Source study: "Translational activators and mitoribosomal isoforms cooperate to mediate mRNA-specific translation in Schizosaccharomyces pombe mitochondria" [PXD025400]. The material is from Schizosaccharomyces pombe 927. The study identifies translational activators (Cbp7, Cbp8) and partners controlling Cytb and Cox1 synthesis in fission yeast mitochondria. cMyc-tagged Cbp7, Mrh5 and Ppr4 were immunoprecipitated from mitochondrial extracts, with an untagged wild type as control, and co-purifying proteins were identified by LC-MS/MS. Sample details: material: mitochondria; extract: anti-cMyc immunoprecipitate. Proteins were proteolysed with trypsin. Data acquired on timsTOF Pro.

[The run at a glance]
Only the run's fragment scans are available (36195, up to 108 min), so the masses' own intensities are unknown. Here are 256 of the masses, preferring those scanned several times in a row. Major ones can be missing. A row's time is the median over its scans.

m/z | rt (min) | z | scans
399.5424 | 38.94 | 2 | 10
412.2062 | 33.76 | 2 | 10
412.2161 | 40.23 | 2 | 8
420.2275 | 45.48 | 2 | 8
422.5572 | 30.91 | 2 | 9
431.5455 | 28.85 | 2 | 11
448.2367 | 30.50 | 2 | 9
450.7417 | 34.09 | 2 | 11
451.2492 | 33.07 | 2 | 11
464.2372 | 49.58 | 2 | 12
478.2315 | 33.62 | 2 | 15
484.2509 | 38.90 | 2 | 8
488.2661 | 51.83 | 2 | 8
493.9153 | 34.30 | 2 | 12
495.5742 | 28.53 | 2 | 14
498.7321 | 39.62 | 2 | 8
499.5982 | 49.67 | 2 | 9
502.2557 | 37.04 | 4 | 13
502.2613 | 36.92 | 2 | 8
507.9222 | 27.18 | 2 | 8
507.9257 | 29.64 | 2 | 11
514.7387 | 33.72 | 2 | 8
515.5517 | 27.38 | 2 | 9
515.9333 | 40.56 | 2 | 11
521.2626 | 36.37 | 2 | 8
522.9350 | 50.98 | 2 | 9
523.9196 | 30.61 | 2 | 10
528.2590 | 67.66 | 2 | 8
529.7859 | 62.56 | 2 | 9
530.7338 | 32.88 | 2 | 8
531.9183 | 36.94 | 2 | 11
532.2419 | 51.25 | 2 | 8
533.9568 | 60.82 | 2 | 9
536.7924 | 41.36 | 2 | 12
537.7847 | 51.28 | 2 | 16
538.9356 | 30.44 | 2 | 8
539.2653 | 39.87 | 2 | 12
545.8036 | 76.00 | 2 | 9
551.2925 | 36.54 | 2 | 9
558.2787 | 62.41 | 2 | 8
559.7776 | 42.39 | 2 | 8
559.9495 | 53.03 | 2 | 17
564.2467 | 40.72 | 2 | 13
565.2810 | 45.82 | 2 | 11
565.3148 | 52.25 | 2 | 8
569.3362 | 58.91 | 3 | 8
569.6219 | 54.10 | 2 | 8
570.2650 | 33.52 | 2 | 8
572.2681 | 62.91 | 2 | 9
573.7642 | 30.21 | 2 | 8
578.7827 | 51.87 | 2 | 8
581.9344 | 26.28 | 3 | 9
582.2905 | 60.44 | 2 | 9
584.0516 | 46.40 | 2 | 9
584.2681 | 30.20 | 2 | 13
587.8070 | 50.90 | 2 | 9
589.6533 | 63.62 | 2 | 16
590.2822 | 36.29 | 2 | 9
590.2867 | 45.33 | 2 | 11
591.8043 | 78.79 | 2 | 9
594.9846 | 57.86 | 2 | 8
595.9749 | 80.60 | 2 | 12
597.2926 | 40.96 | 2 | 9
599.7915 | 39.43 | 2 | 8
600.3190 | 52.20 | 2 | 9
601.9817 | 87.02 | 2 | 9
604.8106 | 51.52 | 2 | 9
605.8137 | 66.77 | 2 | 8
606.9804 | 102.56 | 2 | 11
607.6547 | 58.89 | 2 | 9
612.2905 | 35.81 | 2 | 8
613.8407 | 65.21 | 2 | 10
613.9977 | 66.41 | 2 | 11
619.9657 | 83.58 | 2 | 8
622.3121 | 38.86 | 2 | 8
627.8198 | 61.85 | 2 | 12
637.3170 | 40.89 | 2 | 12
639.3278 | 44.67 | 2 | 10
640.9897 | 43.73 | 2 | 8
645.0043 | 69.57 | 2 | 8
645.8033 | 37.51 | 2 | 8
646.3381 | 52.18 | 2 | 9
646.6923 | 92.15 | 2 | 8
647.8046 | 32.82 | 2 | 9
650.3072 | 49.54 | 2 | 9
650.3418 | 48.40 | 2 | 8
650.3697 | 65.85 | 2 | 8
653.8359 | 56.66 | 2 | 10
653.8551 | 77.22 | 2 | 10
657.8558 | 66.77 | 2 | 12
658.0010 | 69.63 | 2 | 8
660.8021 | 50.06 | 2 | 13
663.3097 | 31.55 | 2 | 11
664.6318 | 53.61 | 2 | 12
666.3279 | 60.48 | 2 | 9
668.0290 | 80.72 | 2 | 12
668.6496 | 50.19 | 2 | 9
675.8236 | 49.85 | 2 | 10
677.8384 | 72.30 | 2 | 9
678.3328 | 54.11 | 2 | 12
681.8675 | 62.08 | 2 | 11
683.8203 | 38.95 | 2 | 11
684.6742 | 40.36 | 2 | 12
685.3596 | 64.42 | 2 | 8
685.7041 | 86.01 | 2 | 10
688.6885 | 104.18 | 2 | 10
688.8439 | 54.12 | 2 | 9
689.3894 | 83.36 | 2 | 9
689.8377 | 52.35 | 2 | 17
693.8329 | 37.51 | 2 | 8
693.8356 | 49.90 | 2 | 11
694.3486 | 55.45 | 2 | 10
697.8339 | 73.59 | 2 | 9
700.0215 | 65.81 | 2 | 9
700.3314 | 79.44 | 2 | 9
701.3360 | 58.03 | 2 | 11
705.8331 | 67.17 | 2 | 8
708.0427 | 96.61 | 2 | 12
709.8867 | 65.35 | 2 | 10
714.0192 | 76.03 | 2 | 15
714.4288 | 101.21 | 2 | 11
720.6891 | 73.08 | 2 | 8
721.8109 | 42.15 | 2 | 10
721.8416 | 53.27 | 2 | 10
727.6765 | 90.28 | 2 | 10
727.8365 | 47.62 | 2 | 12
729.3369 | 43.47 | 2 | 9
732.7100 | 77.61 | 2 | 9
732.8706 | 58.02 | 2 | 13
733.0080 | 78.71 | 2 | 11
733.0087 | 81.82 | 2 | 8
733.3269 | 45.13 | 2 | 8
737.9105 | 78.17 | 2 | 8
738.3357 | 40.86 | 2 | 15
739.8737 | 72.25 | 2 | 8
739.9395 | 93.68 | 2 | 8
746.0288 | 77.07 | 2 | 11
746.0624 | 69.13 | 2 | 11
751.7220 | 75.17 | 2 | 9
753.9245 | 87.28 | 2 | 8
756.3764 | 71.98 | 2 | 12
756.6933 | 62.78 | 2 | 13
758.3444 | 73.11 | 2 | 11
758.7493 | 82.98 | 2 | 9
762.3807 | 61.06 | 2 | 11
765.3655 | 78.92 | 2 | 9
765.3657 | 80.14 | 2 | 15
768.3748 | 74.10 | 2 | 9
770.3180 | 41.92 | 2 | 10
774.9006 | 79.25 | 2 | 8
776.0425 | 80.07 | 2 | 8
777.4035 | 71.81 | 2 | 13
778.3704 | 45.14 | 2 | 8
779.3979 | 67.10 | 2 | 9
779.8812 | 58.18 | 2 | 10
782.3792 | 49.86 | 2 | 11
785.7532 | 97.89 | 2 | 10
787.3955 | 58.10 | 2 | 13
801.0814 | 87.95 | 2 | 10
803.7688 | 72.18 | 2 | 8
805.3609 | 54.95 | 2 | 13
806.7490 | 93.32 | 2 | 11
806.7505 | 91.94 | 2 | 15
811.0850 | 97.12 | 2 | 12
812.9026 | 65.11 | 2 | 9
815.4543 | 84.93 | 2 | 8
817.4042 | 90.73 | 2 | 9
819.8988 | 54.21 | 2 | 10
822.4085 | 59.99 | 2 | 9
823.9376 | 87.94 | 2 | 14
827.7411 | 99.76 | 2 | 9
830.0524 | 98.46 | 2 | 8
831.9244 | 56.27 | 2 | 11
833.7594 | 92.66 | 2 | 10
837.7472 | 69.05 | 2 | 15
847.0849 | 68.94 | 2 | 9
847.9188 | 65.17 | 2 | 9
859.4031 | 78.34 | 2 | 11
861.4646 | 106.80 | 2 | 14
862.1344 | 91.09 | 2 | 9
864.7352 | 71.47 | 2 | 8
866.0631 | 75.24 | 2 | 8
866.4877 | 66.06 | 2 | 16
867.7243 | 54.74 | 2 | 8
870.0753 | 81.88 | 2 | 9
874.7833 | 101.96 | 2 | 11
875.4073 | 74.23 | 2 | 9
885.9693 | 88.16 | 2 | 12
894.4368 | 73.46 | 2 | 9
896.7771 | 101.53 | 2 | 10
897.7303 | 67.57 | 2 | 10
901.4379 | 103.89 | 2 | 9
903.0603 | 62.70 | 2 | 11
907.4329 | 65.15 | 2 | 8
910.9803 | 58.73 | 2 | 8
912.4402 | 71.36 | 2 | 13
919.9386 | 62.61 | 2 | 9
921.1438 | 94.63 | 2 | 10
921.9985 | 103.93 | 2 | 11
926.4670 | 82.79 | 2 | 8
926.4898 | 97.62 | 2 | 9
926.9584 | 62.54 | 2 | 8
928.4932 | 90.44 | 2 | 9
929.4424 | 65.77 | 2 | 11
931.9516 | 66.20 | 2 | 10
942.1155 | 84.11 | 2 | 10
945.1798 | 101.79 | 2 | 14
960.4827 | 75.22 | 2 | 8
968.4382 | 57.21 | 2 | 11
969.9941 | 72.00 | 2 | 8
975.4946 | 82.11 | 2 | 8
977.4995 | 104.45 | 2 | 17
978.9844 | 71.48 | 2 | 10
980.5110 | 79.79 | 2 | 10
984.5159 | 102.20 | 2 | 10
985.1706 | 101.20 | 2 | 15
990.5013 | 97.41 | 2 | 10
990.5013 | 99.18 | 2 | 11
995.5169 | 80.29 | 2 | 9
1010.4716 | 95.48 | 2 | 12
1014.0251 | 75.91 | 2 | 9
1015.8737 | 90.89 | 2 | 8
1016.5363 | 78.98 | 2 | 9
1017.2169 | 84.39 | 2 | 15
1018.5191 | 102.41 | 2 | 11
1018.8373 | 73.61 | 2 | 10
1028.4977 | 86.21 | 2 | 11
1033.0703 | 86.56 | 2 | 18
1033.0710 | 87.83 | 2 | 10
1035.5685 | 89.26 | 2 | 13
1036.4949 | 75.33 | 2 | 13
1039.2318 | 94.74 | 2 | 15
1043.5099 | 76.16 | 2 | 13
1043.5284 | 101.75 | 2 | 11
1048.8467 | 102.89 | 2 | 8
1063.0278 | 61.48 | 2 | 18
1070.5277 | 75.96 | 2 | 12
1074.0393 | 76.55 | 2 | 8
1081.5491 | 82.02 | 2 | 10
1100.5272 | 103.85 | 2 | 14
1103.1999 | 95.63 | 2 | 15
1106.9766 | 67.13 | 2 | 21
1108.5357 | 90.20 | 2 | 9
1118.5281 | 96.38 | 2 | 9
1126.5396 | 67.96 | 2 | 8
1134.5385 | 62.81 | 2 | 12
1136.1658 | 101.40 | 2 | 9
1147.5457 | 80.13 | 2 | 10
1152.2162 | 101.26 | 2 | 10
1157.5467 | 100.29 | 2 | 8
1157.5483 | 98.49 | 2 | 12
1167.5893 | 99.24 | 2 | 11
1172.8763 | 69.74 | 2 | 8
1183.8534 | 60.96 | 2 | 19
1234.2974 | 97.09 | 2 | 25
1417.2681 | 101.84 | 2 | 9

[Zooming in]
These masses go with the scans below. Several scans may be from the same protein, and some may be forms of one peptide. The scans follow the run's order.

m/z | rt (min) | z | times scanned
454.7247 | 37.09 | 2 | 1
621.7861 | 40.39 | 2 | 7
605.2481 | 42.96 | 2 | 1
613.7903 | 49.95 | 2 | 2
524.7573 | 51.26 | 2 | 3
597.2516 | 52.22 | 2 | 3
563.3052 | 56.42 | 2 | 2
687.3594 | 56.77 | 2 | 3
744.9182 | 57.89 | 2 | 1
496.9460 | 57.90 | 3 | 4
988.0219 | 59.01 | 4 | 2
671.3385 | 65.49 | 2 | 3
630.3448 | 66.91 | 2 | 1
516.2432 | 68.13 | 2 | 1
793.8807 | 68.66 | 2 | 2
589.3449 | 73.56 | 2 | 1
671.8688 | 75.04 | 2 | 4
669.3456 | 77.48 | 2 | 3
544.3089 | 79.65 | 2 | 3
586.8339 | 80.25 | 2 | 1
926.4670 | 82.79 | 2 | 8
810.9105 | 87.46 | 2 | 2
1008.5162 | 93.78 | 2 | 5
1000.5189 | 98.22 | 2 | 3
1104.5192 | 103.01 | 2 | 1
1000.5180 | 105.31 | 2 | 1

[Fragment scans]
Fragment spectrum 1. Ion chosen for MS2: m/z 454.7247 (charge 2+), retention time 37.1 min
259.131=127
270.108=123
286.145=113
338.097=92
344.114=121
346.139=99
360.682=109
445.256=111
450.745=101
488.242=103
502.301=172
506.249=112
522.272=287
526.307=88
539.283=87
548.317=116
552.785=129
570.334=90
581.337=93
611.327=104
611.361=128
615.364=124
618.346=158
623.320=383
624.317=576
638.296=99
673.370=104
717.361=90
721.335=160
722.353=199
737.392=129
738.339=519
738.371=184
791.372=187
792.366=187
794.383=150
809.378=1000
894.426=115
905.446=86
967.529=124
Top candidate: VADTFAER (firm, 99%)
Identified fragments: b3 (286.145); y4 (522.272); y5 (623.320); y6-NH3 (721.335); y6 (738.339); y7-H2O (791.372); y7-NH3 (792.366); y7 (809.378)

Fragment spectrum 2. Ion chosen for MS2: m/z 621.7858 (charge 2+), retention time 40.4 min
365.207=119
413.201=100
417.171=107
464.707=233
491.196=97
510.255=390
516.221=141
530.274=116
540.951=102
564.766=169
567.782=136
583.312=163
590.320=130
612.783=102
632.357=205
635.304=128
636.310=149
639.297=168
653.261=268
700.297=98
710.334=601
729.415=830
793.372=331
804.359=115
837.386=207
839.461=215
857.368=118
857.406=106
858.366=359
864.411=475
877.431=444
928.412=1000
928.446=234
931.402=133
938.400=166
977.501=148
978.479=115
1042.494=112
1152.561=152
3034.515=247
Top candidate: NSIAM[Oxidation]AEAYEK (firm, 99%)
Identified fragments: y8++ (464.707); y4 (510.255); y10++ (564.766); prec-H2O++ (612.783); y5 (639.297); y6 (710.334); y7-CH4SO (793.372); b8 (804.359); y7 (857.368); y8-CH4SO (864.411); y8 (928.412)

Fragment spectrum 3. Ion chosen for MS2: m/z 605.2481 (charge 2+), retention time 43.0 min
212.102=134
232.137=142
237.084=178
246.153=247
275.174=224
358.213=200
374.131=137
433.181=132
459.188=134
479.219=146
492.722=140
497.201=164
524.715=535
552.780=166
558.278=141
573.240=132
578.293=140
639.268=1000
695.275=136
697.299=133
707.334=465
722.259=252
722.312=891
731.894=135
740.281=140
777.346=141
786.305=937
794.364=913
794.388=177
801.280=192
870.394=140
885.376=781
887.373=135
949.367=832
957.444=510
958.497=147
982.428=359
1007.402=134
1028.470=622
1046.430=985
Top candidate: YPYM[Oxidation]YDDAR (firm, 99%)
Identified fragments: y2 (246.153); y4-NH3 (459.188); y5 (639.268); y6-CH4SO (722.312); y6 (786.305); y7 (949.367); y8-CH4SO (982.428); y8 (1046.430)

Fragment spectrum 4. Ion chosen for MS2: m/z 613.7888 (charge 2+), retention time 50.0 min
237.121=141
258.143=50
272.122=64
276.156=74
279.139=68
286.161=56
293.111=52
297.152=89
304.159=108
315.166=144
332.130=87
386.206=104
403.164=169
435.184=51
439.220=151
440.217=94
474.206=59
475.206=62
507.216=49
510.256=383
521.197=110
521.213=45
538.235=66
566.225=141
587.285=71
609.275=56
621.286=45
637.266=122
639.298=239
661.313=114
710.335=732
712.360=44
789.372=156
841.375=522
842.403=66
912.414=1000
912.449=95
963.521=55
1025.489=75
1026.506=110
Relative to scan 2, this peptide measures about 15.99 Da lighter. Recurring here: scan 2's y4, y5 and y6. Shifted by that mass: scan 2's y7 to 841.375, y8 to 912.414.
Top candidate: NSIAMAEAYEK (firm, 99%)
Identified fragments: y2-H2O (258.143); internal AEA (272.122); y2 (276.156); internal YE (293.111); b3-H2O (297.152); b3 (315.166); internal MAE (332.130); b4 (386.206); internal AMAE (403.164); internal AEAY (435.184); y3 (439.220); y4 (510.256); y5-H2O (621.286); y5 (639.298); y6 (710.335); y7 (841.375); y8 (912.414); y9 (1025.489)

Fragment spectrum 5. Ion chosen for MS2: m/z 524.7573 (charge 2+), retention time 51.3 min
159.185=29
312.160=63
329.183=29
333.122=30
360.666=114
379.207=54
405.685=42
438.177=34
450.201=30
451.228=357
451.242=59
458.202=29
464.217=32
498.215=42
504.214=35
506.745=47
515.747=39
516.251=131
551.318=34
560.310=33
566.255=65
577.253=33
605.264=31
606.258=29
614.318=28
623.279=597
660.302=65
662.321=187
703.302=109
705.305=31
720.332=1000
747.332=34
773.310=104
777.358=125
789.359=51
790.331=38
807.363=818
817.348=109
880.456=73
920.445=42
Top candidate: QLSPGDFER (firm, 99%)
Identified fragments: b3-NH3 (312.160); b3 (329.183); y6++ (360.666); y3 (451.228); prec-H2O++ (515.747); prec-NH3++ (516.251); y4 (566.255); y5-H2O (605.264); y5-NH3 (606.258); y5 (623.279); y6-NH3 (703.302); y6 (720.332); y7-H2O (789.359); y7-NH3 (790.331); y7 (807.363); y8 (920.445)

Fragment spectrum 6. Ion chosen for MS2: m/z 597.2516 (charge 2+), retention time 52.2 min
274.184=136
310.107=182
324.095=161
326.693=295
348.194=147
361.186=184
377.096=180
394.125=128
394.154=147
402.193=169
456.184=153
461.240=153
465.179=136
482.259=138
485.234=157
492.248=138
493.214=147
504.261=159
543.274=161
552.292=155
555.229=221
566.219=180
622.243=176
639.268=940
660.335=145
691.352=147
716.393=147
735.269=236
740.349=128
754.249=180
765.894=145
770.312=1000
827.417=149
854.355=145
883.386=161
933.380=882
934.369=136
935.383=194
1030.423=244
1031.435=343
Compared with scan 3, this peptide measures about 15.99 Da lighter. Recurring here: that scan's y5. Moved by the same mass: that scan's y6 to 770.312, y7 to 933.380, y8 to 1030.423.
Top candidate: YPYMYDDAR (firm, 99%)
Identified fragments: y3 (361.186); internal YDD (394.125); b4 (555.229); y5-NH3 (622.243); y5 (639.268); y6 (770.312); y7 (933.380); y8 (1030.423)

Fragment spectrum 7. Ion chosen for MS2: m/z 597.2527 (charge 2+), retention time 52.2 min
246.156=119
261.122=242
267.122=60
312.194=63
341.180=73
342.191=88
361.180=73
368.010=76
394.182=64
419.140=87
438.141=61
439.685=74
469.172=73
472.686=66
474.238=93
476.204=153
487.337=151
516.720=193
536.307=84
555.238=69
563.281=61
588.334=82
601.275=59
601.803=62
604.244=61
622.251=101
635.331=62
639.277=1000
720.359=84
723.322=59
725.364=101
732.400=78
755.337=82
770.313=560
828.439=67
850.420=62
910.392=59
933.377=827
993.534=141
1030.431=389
Same precursor as scan 6 and at about the same time. The peaks in common include that scan's b4, y3, y5, y6, y7 and y8.
Top candidate: YPYMYDDAR (firm, 99%)
Identified fragments: y2 (246.156); b2 (261.122); y3 (361.180); y4 (476.204); b4 (555.238); y5-NH3 (622.251); y5 (639.277); y6 (770.313); y7 (933.377); y8 (1030.431)

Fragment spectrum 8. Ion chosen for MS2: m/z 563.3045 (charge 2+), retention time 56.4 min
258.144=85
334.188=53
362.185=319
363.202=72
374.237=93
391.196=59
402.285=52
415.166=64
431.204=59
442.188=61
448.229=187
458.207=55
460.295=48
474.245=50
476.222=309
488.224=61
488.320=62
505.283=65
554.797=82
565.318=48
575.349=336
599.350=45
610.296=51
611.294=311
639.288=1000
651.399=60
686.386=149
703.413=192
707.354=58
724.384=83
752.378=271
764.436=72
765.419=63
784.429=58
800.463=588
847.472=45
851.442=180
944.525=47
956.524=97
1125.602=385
Top candidate: [Gln->pyro-Glu]-QLHNYLVQK (firm, 99%)
Identified fragments: y2-NH3 (258.144); a3 (334.188); b3 (362.185); y3 (374.237); internal NYL (391.196); a4 (448.229); b4-H2O (458.207); b4 (476.222); prec-NH3++ (554.797); a5 (611.294); b5 (639.288); b6 (752.378); y6 (764.436); b7 (851.442); prec (1125.602)

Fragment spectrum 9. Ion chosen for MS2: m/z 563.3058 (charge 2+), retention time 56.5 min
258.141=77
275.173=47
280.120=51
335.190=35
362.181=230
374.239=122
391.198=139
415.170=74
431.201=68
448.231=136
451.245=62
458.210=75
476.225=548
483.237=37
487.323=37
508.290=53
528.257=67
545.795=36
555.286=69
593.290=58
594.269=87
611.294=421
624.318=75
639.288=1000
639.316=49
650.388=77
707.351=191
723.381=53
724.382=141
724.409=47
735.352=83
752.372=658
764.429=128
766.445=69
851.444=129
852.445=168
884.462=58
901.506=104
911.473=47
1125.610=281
The same precursor as scan 8 and at about the same time. Recurring here: that scan's b3, b4, b5, b6, b7, y3 and y6.
Top candidate: [Gln->pyro-Glu]-QLHNYLVQK (firm, 99%)
Identified fragments: y2-NH3 (258.141); y2 (275.173); b3 (362.181); y3 (374.239); internal NYL (391.198); internal HNY (415.170); a4 (448.231); y7++ (451.245); b4-H2O (458.210); b4 (476.225); y4 (487.323); internal LHNY (528.257); a5 (611.294); b5 (639.288); y5 (650.388); a6 (724.382); b6-NH3 (735.352); b6 (752.372); y6 (764.429); b7 (851.444); y7-NH3 (884.462); prec (1125.610)

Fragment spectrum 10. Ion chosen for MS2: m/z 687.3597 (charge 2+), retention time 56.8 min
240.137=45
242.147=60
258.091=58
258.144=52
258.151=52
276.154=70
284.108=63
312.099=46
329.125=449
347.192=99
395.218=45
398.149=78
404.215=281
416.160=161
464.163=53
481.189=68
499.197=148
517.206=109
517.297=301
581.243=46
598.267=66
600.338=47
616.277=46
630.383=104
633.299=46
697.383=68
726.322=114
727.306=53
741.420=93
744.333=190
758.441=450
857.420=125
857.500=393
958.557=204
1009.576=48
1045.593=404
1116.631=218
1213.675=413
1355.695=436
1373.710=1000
Top candidate: C[Carbamidomethyl]PASTVQILGAEK (firm, 99%)
Identified fragments: b2 (258.091); y2-H2O (258.144); y2 (276.154); b3 (329.125); y3 (347.192); b4-H2O (398.149); y4 (404.215); b4 (416.160); b5-H2O (499.197); b5 (517.206); y5 (517.297); b6-H2O (598.267); b6 (616.277); y6 (630.383); b7-H2O (726.322); b7-NH3 (727.306); y7-NH3 (741.420); b7 (744.333); y7 (758.441); b8 (857.420); y8 (857.500); y9 (958.557); y10 (1045.593); y11 (1116.631); y12 (1213.675); prec (1373.710)

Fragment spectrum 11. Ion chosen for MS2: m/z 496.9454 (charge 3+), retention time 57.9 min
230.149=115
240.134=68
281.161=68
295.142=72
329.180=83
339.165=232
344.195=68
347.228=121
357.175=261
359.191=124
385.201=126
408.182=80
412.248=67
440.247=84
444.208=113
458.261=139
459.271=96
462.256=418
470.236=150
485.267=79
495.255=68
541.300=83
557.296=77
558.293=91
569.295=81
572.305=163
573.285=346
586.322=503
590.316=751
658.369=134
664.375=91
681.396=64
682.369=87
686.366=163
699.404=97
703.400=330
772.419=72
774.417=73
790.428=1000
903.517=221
Top candidate: TKEVQLSLQDISK (firm, 99%)
Identified fragments: b2 (230.149); internal QLS (329.180); internal EVQ-H2O (339.165); y3 (347.228); internal EVQ (357.175); b3 (359.191); b4-H2O (440.247); internal SLQD (444.208); b4 (458.261); y4 (462.256); b5-NH3 (569.295); y5-H2O (572.305); y5-NH3 (573.285); b5 (586.322); y5 (590.316); b6-H2O (681.396); b6-NH3 (682.369); y6-NH3 (686.366); b6 (699.404); y6 (703.400); y7-H2O (772.419); y7 (790.428); y8 (903.517)

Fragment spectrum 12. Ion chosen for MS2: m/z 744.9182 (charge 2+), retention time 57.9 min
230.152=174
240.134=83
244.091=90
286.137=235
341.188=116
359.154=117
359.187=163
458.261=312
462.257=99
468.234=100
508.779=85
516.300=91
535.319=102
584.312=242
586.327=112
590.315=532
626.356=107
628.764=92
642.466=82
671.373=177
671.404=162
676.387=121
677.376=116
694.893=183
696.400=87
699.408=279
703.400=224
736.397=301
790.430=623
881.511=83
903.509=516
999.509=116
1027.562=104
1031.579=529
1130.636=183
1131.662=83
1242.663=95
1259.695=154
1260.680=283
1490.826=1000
The same neutral mass as scan 11, at another charge and at about the same time. Recurring here: that scan's b4, b5, b6, y4, y5, y6, y7 and y8.
Top candidate: TKEVQLSLQDISK (firm, 99%)
Identified fragments: b2 (230.152); b3-H2O (341.188); b3 (359.187); b4 (458.261); y4 (462.257); y9++ (516.300); b5 (586.327); y5 (590.315); b6 (699.408); y6 (703.400); prec-NH3++ (736.397); y7 (790.430); b8-H2O (881.511); y8 (903.509); b9 (1027.562); y9 (1031.579); y10 (1130.636); y11-NH3 (1242.663); y11 (1259.695)

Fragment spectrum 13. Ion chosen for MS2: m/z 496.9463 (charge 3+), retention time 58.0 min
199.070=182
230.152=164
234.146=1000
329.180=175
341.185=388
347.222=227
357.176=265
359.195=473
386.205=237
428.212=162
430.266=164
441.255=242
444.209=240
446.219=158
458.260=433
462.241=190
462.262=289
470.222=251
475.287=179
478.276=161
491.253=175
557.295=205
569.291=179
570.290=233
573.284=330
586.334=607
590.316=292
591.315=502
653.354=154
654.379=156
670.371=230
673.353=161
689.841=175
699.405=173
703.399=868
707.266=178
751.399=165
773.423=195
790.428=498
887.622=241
The same precursor as scan 11 and at about the same time. The peaks in common include that scan's b3, b4, b6, y3, y4, y5, y6 and y7.
Top candidate: TKEVQLSLQDISK (firm, 99%)
Identified fragments: b2 (230.152); y2 (234.146); internal QLS (329.180); b3-H2O (341.185); y3 (347.222); internal EVQ (357.176); b3 (359.195); a4 (430.266); b8-H2O++ (441.255); internal SLQD (444.209); b4 (458.260); y4 (462.262); b5-NH3 (569.291); y5-NH3 (573.284); y5 (590.316); b6 (699.405); y6 (703.399); y7 (790.428)

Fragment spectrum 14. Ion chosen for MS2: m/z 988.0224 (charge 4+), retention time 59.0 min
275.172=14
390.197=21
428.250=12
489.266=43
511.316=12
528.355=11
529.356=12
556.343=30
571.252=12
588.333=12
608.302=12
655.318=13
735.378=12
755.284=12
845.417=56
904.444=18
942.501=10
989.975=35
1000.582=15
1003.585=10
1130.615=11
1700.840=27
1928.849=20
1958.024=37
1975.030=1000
Top candidate: none found

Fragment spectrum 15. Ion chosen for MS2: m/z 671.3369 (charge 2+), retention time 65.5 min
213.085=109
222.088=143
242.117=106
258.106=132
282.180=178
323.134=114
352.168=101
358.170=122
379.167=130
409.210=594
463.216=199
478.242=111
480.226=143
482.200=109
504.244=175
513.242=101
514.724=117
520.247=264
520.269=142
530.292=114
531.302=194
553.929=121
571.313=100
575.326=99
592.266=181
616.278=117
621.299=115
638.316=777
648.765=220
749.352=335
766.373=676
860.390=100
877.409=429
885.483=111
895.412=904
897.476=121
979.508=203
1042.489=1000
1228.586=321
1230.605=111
Top candidate: LSVFEQTQFDK (firm, 99%)
Identified fragments: b3-H2O (282.180); internal QTQ (358.170); y3 (409.210); internal SVFE (463.216); internal VFEQ (504.244); y4-NH3 (520.247); y5 (638.316); y6-NH3 (749.352); y6 (766.373); y7-H2O (877.409); y7 (895.412); y8 (1042.489); y10 (1228.586)

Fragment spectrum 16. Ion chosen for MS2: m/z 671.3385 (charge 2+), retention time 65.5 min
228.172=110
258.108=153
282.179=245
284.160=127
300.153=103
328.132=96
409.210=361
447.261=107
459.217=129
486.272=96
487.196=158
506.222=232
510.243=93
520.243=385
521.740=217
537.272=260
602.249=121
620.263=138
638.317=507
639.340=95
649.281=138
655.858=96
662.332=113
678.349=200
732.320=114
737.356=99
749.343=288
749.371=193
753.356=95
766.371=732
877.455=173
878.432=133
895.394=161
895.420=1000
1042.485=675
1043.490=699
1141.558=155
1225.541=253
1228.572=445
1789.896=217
The same precursor as scan 15 and at about the same time. Shared peaks include that scan's y3, y5, y6, y7, y8 and y10.
Top candidate: LSVFEQTQFDK (firm, 99%)
Identified fragments: internal EQ (258.108); b3-H2O (282.179); y3 (409.210); b4 (447.261); internal FEQT (506.222); y4-NH3 (520.243); y8++ (521.740); y4 (537.272); y5 (638.317); prec-H2O++ (662.332); y6-NH3 (749.343); y6 (766.371); y7 (895.420); y8 (1042.485); y8 isotope (1043.490); y9 (1141.558); y10 (1228.572)

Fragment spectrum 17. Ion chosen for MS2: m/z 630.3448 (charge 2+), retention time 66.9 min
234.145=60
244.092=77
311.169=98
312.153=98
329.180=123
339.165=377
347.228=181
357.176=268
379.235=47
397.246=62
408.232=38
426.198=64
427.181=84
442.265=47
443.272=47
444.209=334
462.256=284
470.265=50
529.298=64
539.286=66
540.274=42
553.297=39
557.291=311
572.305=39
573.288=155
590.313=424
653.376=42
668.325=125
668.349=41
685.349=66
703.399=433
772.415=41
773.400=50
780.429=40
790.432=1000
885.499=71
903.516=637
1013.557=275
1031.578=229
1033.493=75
Compared with scan 11, this peptide measures about 229.14 Da lighter. Recurring here: scan 11's y3, y4, y5, y6, y7 and y8. Shifted by that mass: scan 11's b5 to 357.176 (b3 here), b6 to 470.265 (b4 here).
Top candidate: EVQLSLQDISK (firm, 99%)
Identified fragments: y2 (234.145); internal QD (244.092); a3 (329.180); b3-H2O (339.165); y3 (347.228); b3 (357.176); a4 (442.265); internal SLQD (444.209); y4 (462.256); b4 (470.265); a5 (529.298); b5-H2O (539.286); b5-NH3 (540.274); b5 (557.291); y5-H2O (572.305); y5-NH3 (573.288); y5 (590.313); y6 (703.399); y7-H2O (772.415); y7-NH3 (773.400); b7-H2O (780.429); y7 (790.432); y8-H2O (885.499); y8 (903.516); y9-H2O (1013.557); y9 (1031.578)

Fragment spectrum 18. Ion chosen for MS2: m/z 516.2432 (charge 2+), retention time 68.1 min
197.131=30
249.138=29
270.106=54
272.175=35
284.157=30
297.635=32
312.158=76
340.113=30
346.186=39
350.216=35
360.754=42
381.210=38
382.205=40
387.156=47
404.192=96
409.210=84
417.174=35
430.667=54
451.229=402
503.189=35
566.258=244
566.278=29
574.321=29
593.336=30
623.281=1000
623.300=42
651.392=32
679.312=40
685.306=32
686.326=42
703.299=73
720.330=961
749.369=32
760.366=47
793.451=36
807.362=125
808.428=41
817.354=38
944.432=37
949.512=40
Compared with scan 5, the neutral mass is about 17.03 Da lighter. Shared peaks include scan 5's y3, y4, y5, y6 and y7. Moved by the same mass: scan 5's b3 to 312.158.
Top candidate: [Gln->pyro-Glu]-QLSPGDFER (firm, 99%)
Identified fragments: a2 (197.131); a3 (284.157); b3 (312.158); y7++ (404.192); b4 (409.210); y3 (451.229); y4 (566.258); y5 (623.281); y6-NH3 (703.299); y6 (720.330); y7 (807.362)

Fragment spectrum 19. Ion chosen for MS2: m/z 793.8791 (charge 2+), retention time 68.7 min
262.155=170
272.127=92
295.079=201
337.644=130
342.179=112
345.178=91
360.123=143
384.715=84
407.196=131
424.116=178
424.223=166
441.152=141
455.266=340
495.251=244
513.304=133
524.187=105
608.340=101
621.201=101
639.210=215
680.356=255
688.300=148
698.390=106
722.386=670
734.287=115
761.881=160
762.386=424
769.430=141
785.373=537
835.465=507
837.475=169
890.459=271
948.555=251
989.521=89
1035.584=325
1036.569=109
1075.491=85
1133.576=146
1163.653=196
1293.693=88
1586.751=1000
Top candidate: M[Oxidation]M[Oxidation]EQSLLNLAYNK (firm, 99%)
Identified fragments: b2 (295.079); b3-CH4SO (360.123); y3-NH3 (407.196); b3 (424.116); y3 (424.223); y4 (495.251); y5 (608.340); b5-H2O (621.201); b5 (639.210); b6-CH4SO (688.300); y6 (722.386); b6-H2O (734.287); prec-CH4SO++ (761.881); prec-NH3++ (785.373); y7 (835.465); y8 (948.555); y9 (1035.584); b9-NH3 (1075.491); y10 (1163.653); prec (1586.751)

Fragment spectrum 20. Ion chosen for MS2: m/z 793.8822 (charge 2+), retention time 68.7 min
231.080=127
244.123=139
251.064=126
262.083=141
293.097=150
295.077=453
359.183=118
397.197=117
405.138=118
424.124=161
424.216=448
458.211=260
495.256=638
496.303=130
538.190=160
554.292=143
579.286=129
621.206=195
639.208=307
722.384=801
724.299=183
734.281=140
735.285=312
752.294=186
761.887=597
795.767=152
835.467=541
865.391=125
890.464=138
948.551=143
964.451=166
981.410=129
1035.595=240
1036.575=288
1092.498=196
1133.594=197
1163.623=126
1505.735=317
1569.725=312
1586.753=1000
Same precursor as scan 19 and at about the same time. Recurring here: scan 19's b3, b5, y3, y4, y6, y7, y8 and y9.
Top candidate: M[Oxidation]M[Oxidation]EQSLLNLAYNK (firm, 99%)
Identified fragments: b2-CH4SO (231.080); b2 (295.077); b3 (424.124); y3 (424.216); y4 (495.256); b5-H2O (621.206); b5 (639.208); y6 (722.384); a6 (724.299); b6-H2O (734.281); b6 (752.294); prec-CH4SO++ (761.887); y7 (835.467); b7 (865.391); y8 (948.551); y9 (1035.595); b9 (1092.498); y10 (1163.623); prec (1586.753)

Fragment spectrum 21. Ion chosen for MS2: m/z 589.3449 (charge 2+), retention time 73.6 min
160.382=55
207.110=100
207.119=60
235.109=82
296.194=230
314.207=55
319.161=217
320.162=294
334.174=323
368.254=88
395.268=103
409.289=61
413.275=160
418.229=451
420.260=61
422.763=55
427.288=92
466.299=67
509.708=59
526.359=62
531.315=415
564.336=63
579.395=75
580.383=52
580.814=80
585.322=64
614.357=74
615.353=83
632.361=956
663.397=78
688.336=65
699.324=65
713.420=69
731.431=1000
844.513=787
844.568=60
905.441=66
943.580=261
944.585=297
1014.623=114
Top candidate: YAVIVTLVGDK (firm, 99%)
Identified fragments: a2 (207.110); b2 (235.109); internal IVT (314.207); y3 (319.161); b3 (334.174); internal VIVT (413.275); y4 (418.229); y8++ (422.763); y5 (531.315); y6-H2O (614.357); y6 (632.361); y7-H2O (713.420); y7 (731.431); y8 (844.513); y9 (943.580); y9 isotope (944.585); y10 (1014.623)

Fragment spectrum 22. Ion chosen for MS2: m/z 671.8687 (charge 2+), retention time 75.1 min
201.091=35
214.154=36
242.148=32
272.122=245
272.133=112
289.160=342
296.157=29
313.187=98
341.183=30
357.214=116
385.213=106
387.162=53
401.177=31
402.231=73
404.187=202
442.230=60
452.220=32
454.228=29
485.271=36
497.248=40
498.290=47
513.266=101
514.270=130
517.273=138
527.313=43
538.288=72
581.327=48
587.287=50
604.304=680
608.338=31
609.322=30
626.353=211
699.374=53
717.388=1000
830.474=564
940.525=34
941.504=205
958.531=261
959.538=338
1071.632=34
Top candidate: no confident match

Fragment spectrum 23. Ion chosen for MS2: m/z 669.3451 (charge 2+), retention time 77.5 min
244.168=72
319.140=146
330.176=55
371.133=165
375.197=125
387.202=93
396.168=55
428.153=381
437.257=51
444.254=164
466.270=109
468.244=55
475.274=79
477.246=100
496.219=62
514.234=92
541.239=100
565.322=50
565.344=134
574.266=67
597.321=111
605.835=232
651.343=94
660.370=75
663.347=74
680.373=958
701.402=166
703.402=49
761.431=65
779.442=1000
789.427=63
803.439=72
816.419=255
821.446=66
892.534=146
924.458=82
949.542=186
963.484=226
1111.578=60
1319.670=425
Top candidate: LNFFDTGVAPTR (good, 90%)
Identified fragments: b3 (375.197); y4 (444.254); y8 (816.419); y9 (963.484)

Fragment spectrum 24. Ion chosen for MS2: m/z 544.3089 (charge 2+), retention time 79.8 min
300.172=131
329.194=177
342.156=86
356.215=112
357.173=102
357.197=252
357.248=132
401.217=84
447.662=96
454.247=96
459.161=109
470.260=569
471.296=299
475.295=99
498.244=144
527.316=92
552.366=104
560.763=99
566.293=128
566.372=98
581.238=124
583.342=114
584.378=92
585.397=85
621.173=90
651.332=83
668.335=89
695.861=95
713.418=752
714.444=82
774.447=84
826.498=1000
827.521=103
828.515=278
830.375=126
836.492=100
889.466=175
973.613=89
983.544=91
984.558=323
Top candidate: NFLELNLPK (firm, 99%)
Identified fragments: internal LEL (356.215); internal ELN (357.173); b3-H2O (357.197); y3 (357.248); internal LELN (470.260); y4 (471.296); y5 (584.378); y6 (713.418); y7 (826.498)

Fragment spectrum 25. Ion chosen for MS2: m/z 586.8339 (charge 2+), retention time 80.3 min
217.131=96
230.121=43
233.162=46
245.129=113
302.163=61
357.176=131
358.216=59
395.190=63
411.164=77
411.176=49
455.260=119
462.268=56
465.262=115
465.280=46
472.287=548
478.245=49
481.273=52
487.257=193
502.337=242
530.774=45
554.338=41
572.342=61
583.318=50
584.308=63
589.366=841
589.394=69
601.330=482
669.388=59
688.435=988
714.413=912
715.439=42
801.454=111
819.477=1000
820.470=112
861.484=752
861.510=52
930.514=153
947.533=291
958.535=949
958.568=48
Top candidate: TIPFIEPLSR (firm, 99%)
Identified fragments: internal PF (245.129); y4-NH3 (455.260); y4 (472.287); internal PFIE (487.257); b5-H2O (554.338); b5 (572.342); y5-H2O (583.318); y5-NH3 (584.308); y5 (601.330); y6 (714.413); y7 (861.484); y8 (958.535)

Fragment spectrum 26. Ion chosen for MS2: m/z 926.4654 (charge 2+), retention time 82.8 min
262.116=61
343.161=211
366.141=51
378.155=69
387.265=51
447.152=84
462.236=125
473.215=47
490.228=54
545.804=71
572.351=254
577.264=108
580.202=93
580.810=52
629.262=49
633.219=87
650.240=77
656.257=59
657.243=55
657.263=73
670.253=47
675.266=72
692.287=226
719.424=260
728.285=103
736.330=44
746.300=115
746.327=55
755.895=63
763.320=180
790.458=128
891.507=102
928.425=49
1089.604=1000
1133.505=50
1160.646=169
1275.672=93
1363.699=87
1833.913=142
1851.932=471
Top candidate: IDNFSDAPTTAFGQVLR (firm, 99%)
Identified fragments: internal NF (262.116); b3 (343.161); y3 (387.265); a4 (462.236); b4 (490.228); y5 (572.351); b5 (577.264); b6-NH3 (675.266); b6 (692.287); y6 (719.424); b7-NH3 (746.300); b7 (763.320); y7 (790.458); y8 (891.507); y10 (1089.604); b11 (1133.505); y11 (1160.646); y12 (1275.672); prec (1851.932)

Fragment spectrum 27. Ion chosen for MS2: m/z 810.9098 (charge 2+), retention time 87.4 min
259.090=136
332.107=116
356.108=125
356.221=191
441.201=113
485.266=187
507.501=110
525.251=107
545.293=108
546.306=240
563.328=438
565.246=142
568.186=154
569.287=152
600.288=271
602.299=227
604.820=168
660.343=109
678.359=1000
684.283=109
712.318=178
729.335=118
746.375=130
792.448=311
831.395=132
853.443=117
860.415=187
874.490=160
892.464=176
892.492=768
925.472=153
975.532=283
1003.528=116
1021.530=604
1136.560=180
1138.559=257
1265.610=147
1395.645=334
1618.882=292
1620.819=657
Top candidate: LLEEDETLDQFLR (firm, 99%)
Identified fragments: b3 (356.221); b4 (485.266); y4-NH3 (546.306); y4 (563.328); b5 (600.288); y5-H2O (660.343); y5 (678.359); b6 (729.335); y7-H2O (874.490); y7 (892.492); y8-H2O (1003.528); y8 (1021.530); y9 (1136.560); y10 (1265.610); prec (1620.819)

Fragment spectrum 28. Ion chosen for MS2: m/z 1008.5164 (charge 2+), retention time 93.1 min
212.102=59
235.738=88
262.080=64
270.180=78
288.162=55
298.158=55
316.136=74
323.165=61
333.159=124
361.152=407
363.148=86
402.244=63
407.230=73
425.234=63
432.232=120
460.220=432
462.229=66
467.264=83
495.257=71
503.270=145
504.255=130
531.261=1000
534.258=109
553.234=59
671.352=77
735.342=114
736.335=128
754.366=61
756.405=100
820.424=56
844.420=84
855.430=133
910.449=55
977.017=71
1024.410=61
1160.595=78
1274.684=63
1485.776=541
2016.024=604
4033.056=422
Top candidate: M[Oxidation]NVVAPNLAELIGEM[Oxidation]VGAR (good, 90%)
Identified fragments: internal PN (212.102); b2 (262.080); internal VVA (270.180); a3 (333.159); b3 (361.152); y4 (402.244); b4 (460.220); b5 (531.261); y7 (735.342); b8 (855.430); y12 (1274.684); y14 (1485.776); prec (2016.024)

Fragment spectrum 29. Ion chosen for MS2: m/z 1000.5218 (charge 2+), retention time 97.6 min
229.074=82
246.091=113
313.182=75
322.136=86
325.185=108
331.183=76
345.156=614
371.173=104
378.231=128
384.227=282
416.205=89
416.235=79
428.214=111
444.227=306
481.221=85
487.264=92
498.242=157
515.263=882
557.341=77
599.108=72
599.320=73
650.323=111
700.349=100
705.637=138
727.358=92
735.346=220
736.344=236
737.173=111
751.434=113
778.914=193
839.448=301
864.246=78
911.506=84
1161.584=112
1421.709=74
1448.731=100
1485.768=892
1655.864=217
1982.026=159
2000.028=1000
Against scan 28, this peptide measures about 15.99 Da lighter. The peaks in common include that scan's y7 and y14. Moved by the same mass: scan 28's b2 to 246.091, b3 to 345.156, b4 to 444.227, b5 to 515.263, b8 to 839.448.
Top candidate: MNVVAPNLAELIGEM[Oxidation]VGAR (good, 90%)
Identified fragments: b2 (246.091); internal PNL (325.185); b3 (345.156); internal NVVA (384.227); a4 (416.235); internal NLAE (428.214); b4 (444.227); b5-NH3 (498.242); b5 (515.263); y7 (735.346); y15++ (778.914); b8 (839.448); y11 (1161.584); y14 (1485.768); y16 (1655.864); prec (2000.028)

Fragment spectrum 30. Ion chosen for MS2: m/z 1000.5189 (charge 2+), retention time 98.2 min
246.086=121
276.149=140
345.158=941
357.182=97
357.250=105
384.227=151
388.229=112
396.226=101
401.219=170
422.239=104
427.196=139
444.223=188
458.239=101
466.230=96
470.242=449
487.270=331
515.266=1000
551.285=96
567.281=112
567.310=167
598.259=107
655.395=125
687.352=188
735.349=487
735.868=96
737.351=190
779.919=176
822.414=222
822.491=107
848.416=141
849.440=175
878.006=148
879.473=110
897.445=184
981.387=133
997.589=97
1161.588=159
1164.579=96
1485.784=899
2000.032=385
The same precursor as scan 29. Shared peaks include that scan's b3, b4, b5, y7, y11 and y14.
Top candidate: MNVVAPNLAELIGEM[Oxidation]VGAR (good, 90%)
Identified fragments: b3 (345.158); internal APNL (396.226); b4-NH3 (427.196); b4 (444.223); a5 (487.270); b5 (515.266); y7 (735.349); b8-NH3 (822.414); y8 (848.416); y11 (1161.588); y14 (1485.784); prec (2000.032)

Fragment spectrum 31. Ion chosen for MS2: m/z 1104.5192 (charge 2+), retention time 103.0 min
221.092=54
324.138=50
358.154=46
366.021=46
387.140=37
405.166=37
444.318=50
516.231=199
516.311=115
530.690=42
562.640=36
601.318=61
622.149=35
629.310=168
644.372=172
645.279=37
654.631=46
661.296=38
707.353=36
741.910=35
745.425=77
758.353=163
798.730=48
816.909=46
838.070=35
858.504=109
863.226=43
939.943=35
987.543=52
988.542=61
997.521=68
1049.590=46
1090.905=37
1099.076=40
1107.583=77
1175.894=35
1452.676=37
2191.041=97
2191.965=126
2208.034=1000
Top candidate: SEIDAIEC[Carbamidomethyl]DTSELTQDLLR (firm, 99%)
Identified fragments: b5 (516.231); y4 (516.311); a6 (601.318); b6 (629.310); y5 (644.372); y6 (745.425); b7 (758.353); y7 (858.504); y16++ (939.943); y8 (987.543); y8 isotope (988.542); prec (2208.034)

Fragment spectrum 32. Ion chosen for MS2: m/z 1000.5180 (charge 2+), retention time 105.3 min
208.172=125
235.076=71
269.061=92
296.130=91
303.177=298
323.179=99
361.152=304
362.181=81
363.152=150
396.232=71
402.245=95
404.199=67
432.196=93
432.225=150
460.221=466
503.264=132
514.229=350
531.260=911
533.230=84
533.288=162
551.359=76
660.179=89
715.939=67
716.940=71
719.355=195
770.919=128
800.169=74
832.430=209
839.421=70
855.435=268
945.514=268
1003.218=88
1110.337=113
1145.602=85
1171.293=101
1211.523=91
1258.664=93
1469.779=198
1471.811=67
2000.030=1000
Against scan 28, the neutral mass is about 16.00 Da lighter. The peaks in common include scan 28's b3, b4, b5, b8 and y4. Moved by the same mass: that scan's y7 to 719.355, y12 to 1258.664, y14 to 1469.779.
Top candidate: M[Oxidation]NVVAPNLAELIGEMVGAR (firm, 99%)
Identified fragments: y3 (303.177); b3 (361.152); y4 (402.245); a4 (432.225); b4 (460.221); a5 (503.264); b5-NH3 (514.229); b5 (531.260); y5 (533.288); y7 (719.355); y15++ (770.919); y8 (832.430); b8 (855.435); y9 (945.514); y11 (1145.602); y12 (1258.664); y14 (1469.779); prec (2000.030)

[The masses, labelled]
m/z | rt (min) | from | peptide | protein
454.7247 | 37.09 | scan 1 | VADTFAER | SPAC12G12.11c
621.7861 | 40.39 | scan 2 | NSIAM[Oxidation]AEAYEK | nop56
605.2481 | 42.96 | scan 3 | YPYM[Oxidation]YDDAR | SPBC4C3.09
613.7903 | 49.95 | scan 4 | NSIAMAEAYEK | nop56
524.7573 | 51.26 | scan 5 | QLSPGDFER | nop56
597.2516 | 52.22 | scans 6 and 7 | YPYMYDDAR | SPBC4C3.09
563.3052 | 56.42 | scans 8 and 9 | [Gln->pyro-Glu]-QLHNYLVQK | nop56
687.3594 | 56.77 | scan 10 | C[Carbamidomethyl]PASTVQILGAEK | nop56
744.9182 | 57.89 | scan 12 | TKEVQLSLQDISK | nop56
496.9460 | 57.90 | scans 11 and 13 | TKEVQLSLQDISK | nop56
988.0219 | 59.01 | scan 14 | unknown | -
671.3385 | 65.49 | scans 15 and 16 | LSVFEQTQFDK | SPBC4C3.09
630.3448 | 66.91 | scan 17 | EVQLSLQDISK | nop56
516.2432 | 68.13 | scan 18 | [Gln->pyro-Glu]-QLSPGDFER | nop56
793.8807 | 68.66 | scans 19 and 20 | M[Oxidation]M[Oxidation]EQSLLNLAYNK | SPBC4C3.09
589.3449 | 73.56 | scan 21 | YAVIVTLVGDK | nop56
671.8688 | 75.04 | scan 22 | unknown | -
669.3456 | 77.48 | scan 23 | LNFFDTGVAPTR | nop56
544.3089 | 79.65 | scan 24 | NFLELNLPK | nop56
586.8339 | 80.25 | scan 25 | TIPFIEPLSR | SPAC12G12.11c
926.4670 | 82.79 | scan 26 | IDNFSDAPTTAFGQVLR | nop56
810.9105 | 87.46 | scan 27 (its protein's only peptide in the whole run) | LLEEDETLDQFLR | fim1 (rests on one peptide)
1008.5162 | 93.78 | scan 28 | M[Oxidation]NVVAPNLAELIGEM[Oxidation]VGAR | nop56
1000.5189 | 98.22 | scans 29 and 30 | MNVVAPNLAELIGEM[Oxidation]VGAR | nop56
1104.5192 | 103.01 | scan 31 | SEIDAIEC[Carbamidomethyl]DTSELTQDLLR | nop56
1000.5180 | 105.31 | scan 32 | M[Oxidation]NVVAPNLAELIGEMVGAR | nop56

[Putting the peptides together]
- Scans 1 and 25: 2 peptides of Uncharacterized protein C12G12.11c (SPAC12G12.11c, Q09874). These scans cover residues 34-43 and 177-184 of its 365 residues.
- Scans 2, 4, 5, 8, 9, 10, 11, 12, 13, 17, 18, 21, 23, 24, 26, 28, 29, 30, 31 and 32: 12 peptides of Nucleolar protein 56 (nop56, O94514). These scans cover residues 28-40, 77-85, 107-125, 137-145, 212-222, 283-310, 324-336, 385-401 and 408-430 of its 497 residues.
- Scans 3, 6, 7, 15, 16, 19 and 20: 3 peptides of Uncharacterized protein C4C3.09 (SPBC4C3.09, O43062). These scans cover residues 169-179 and 290-311 of its 376 residues.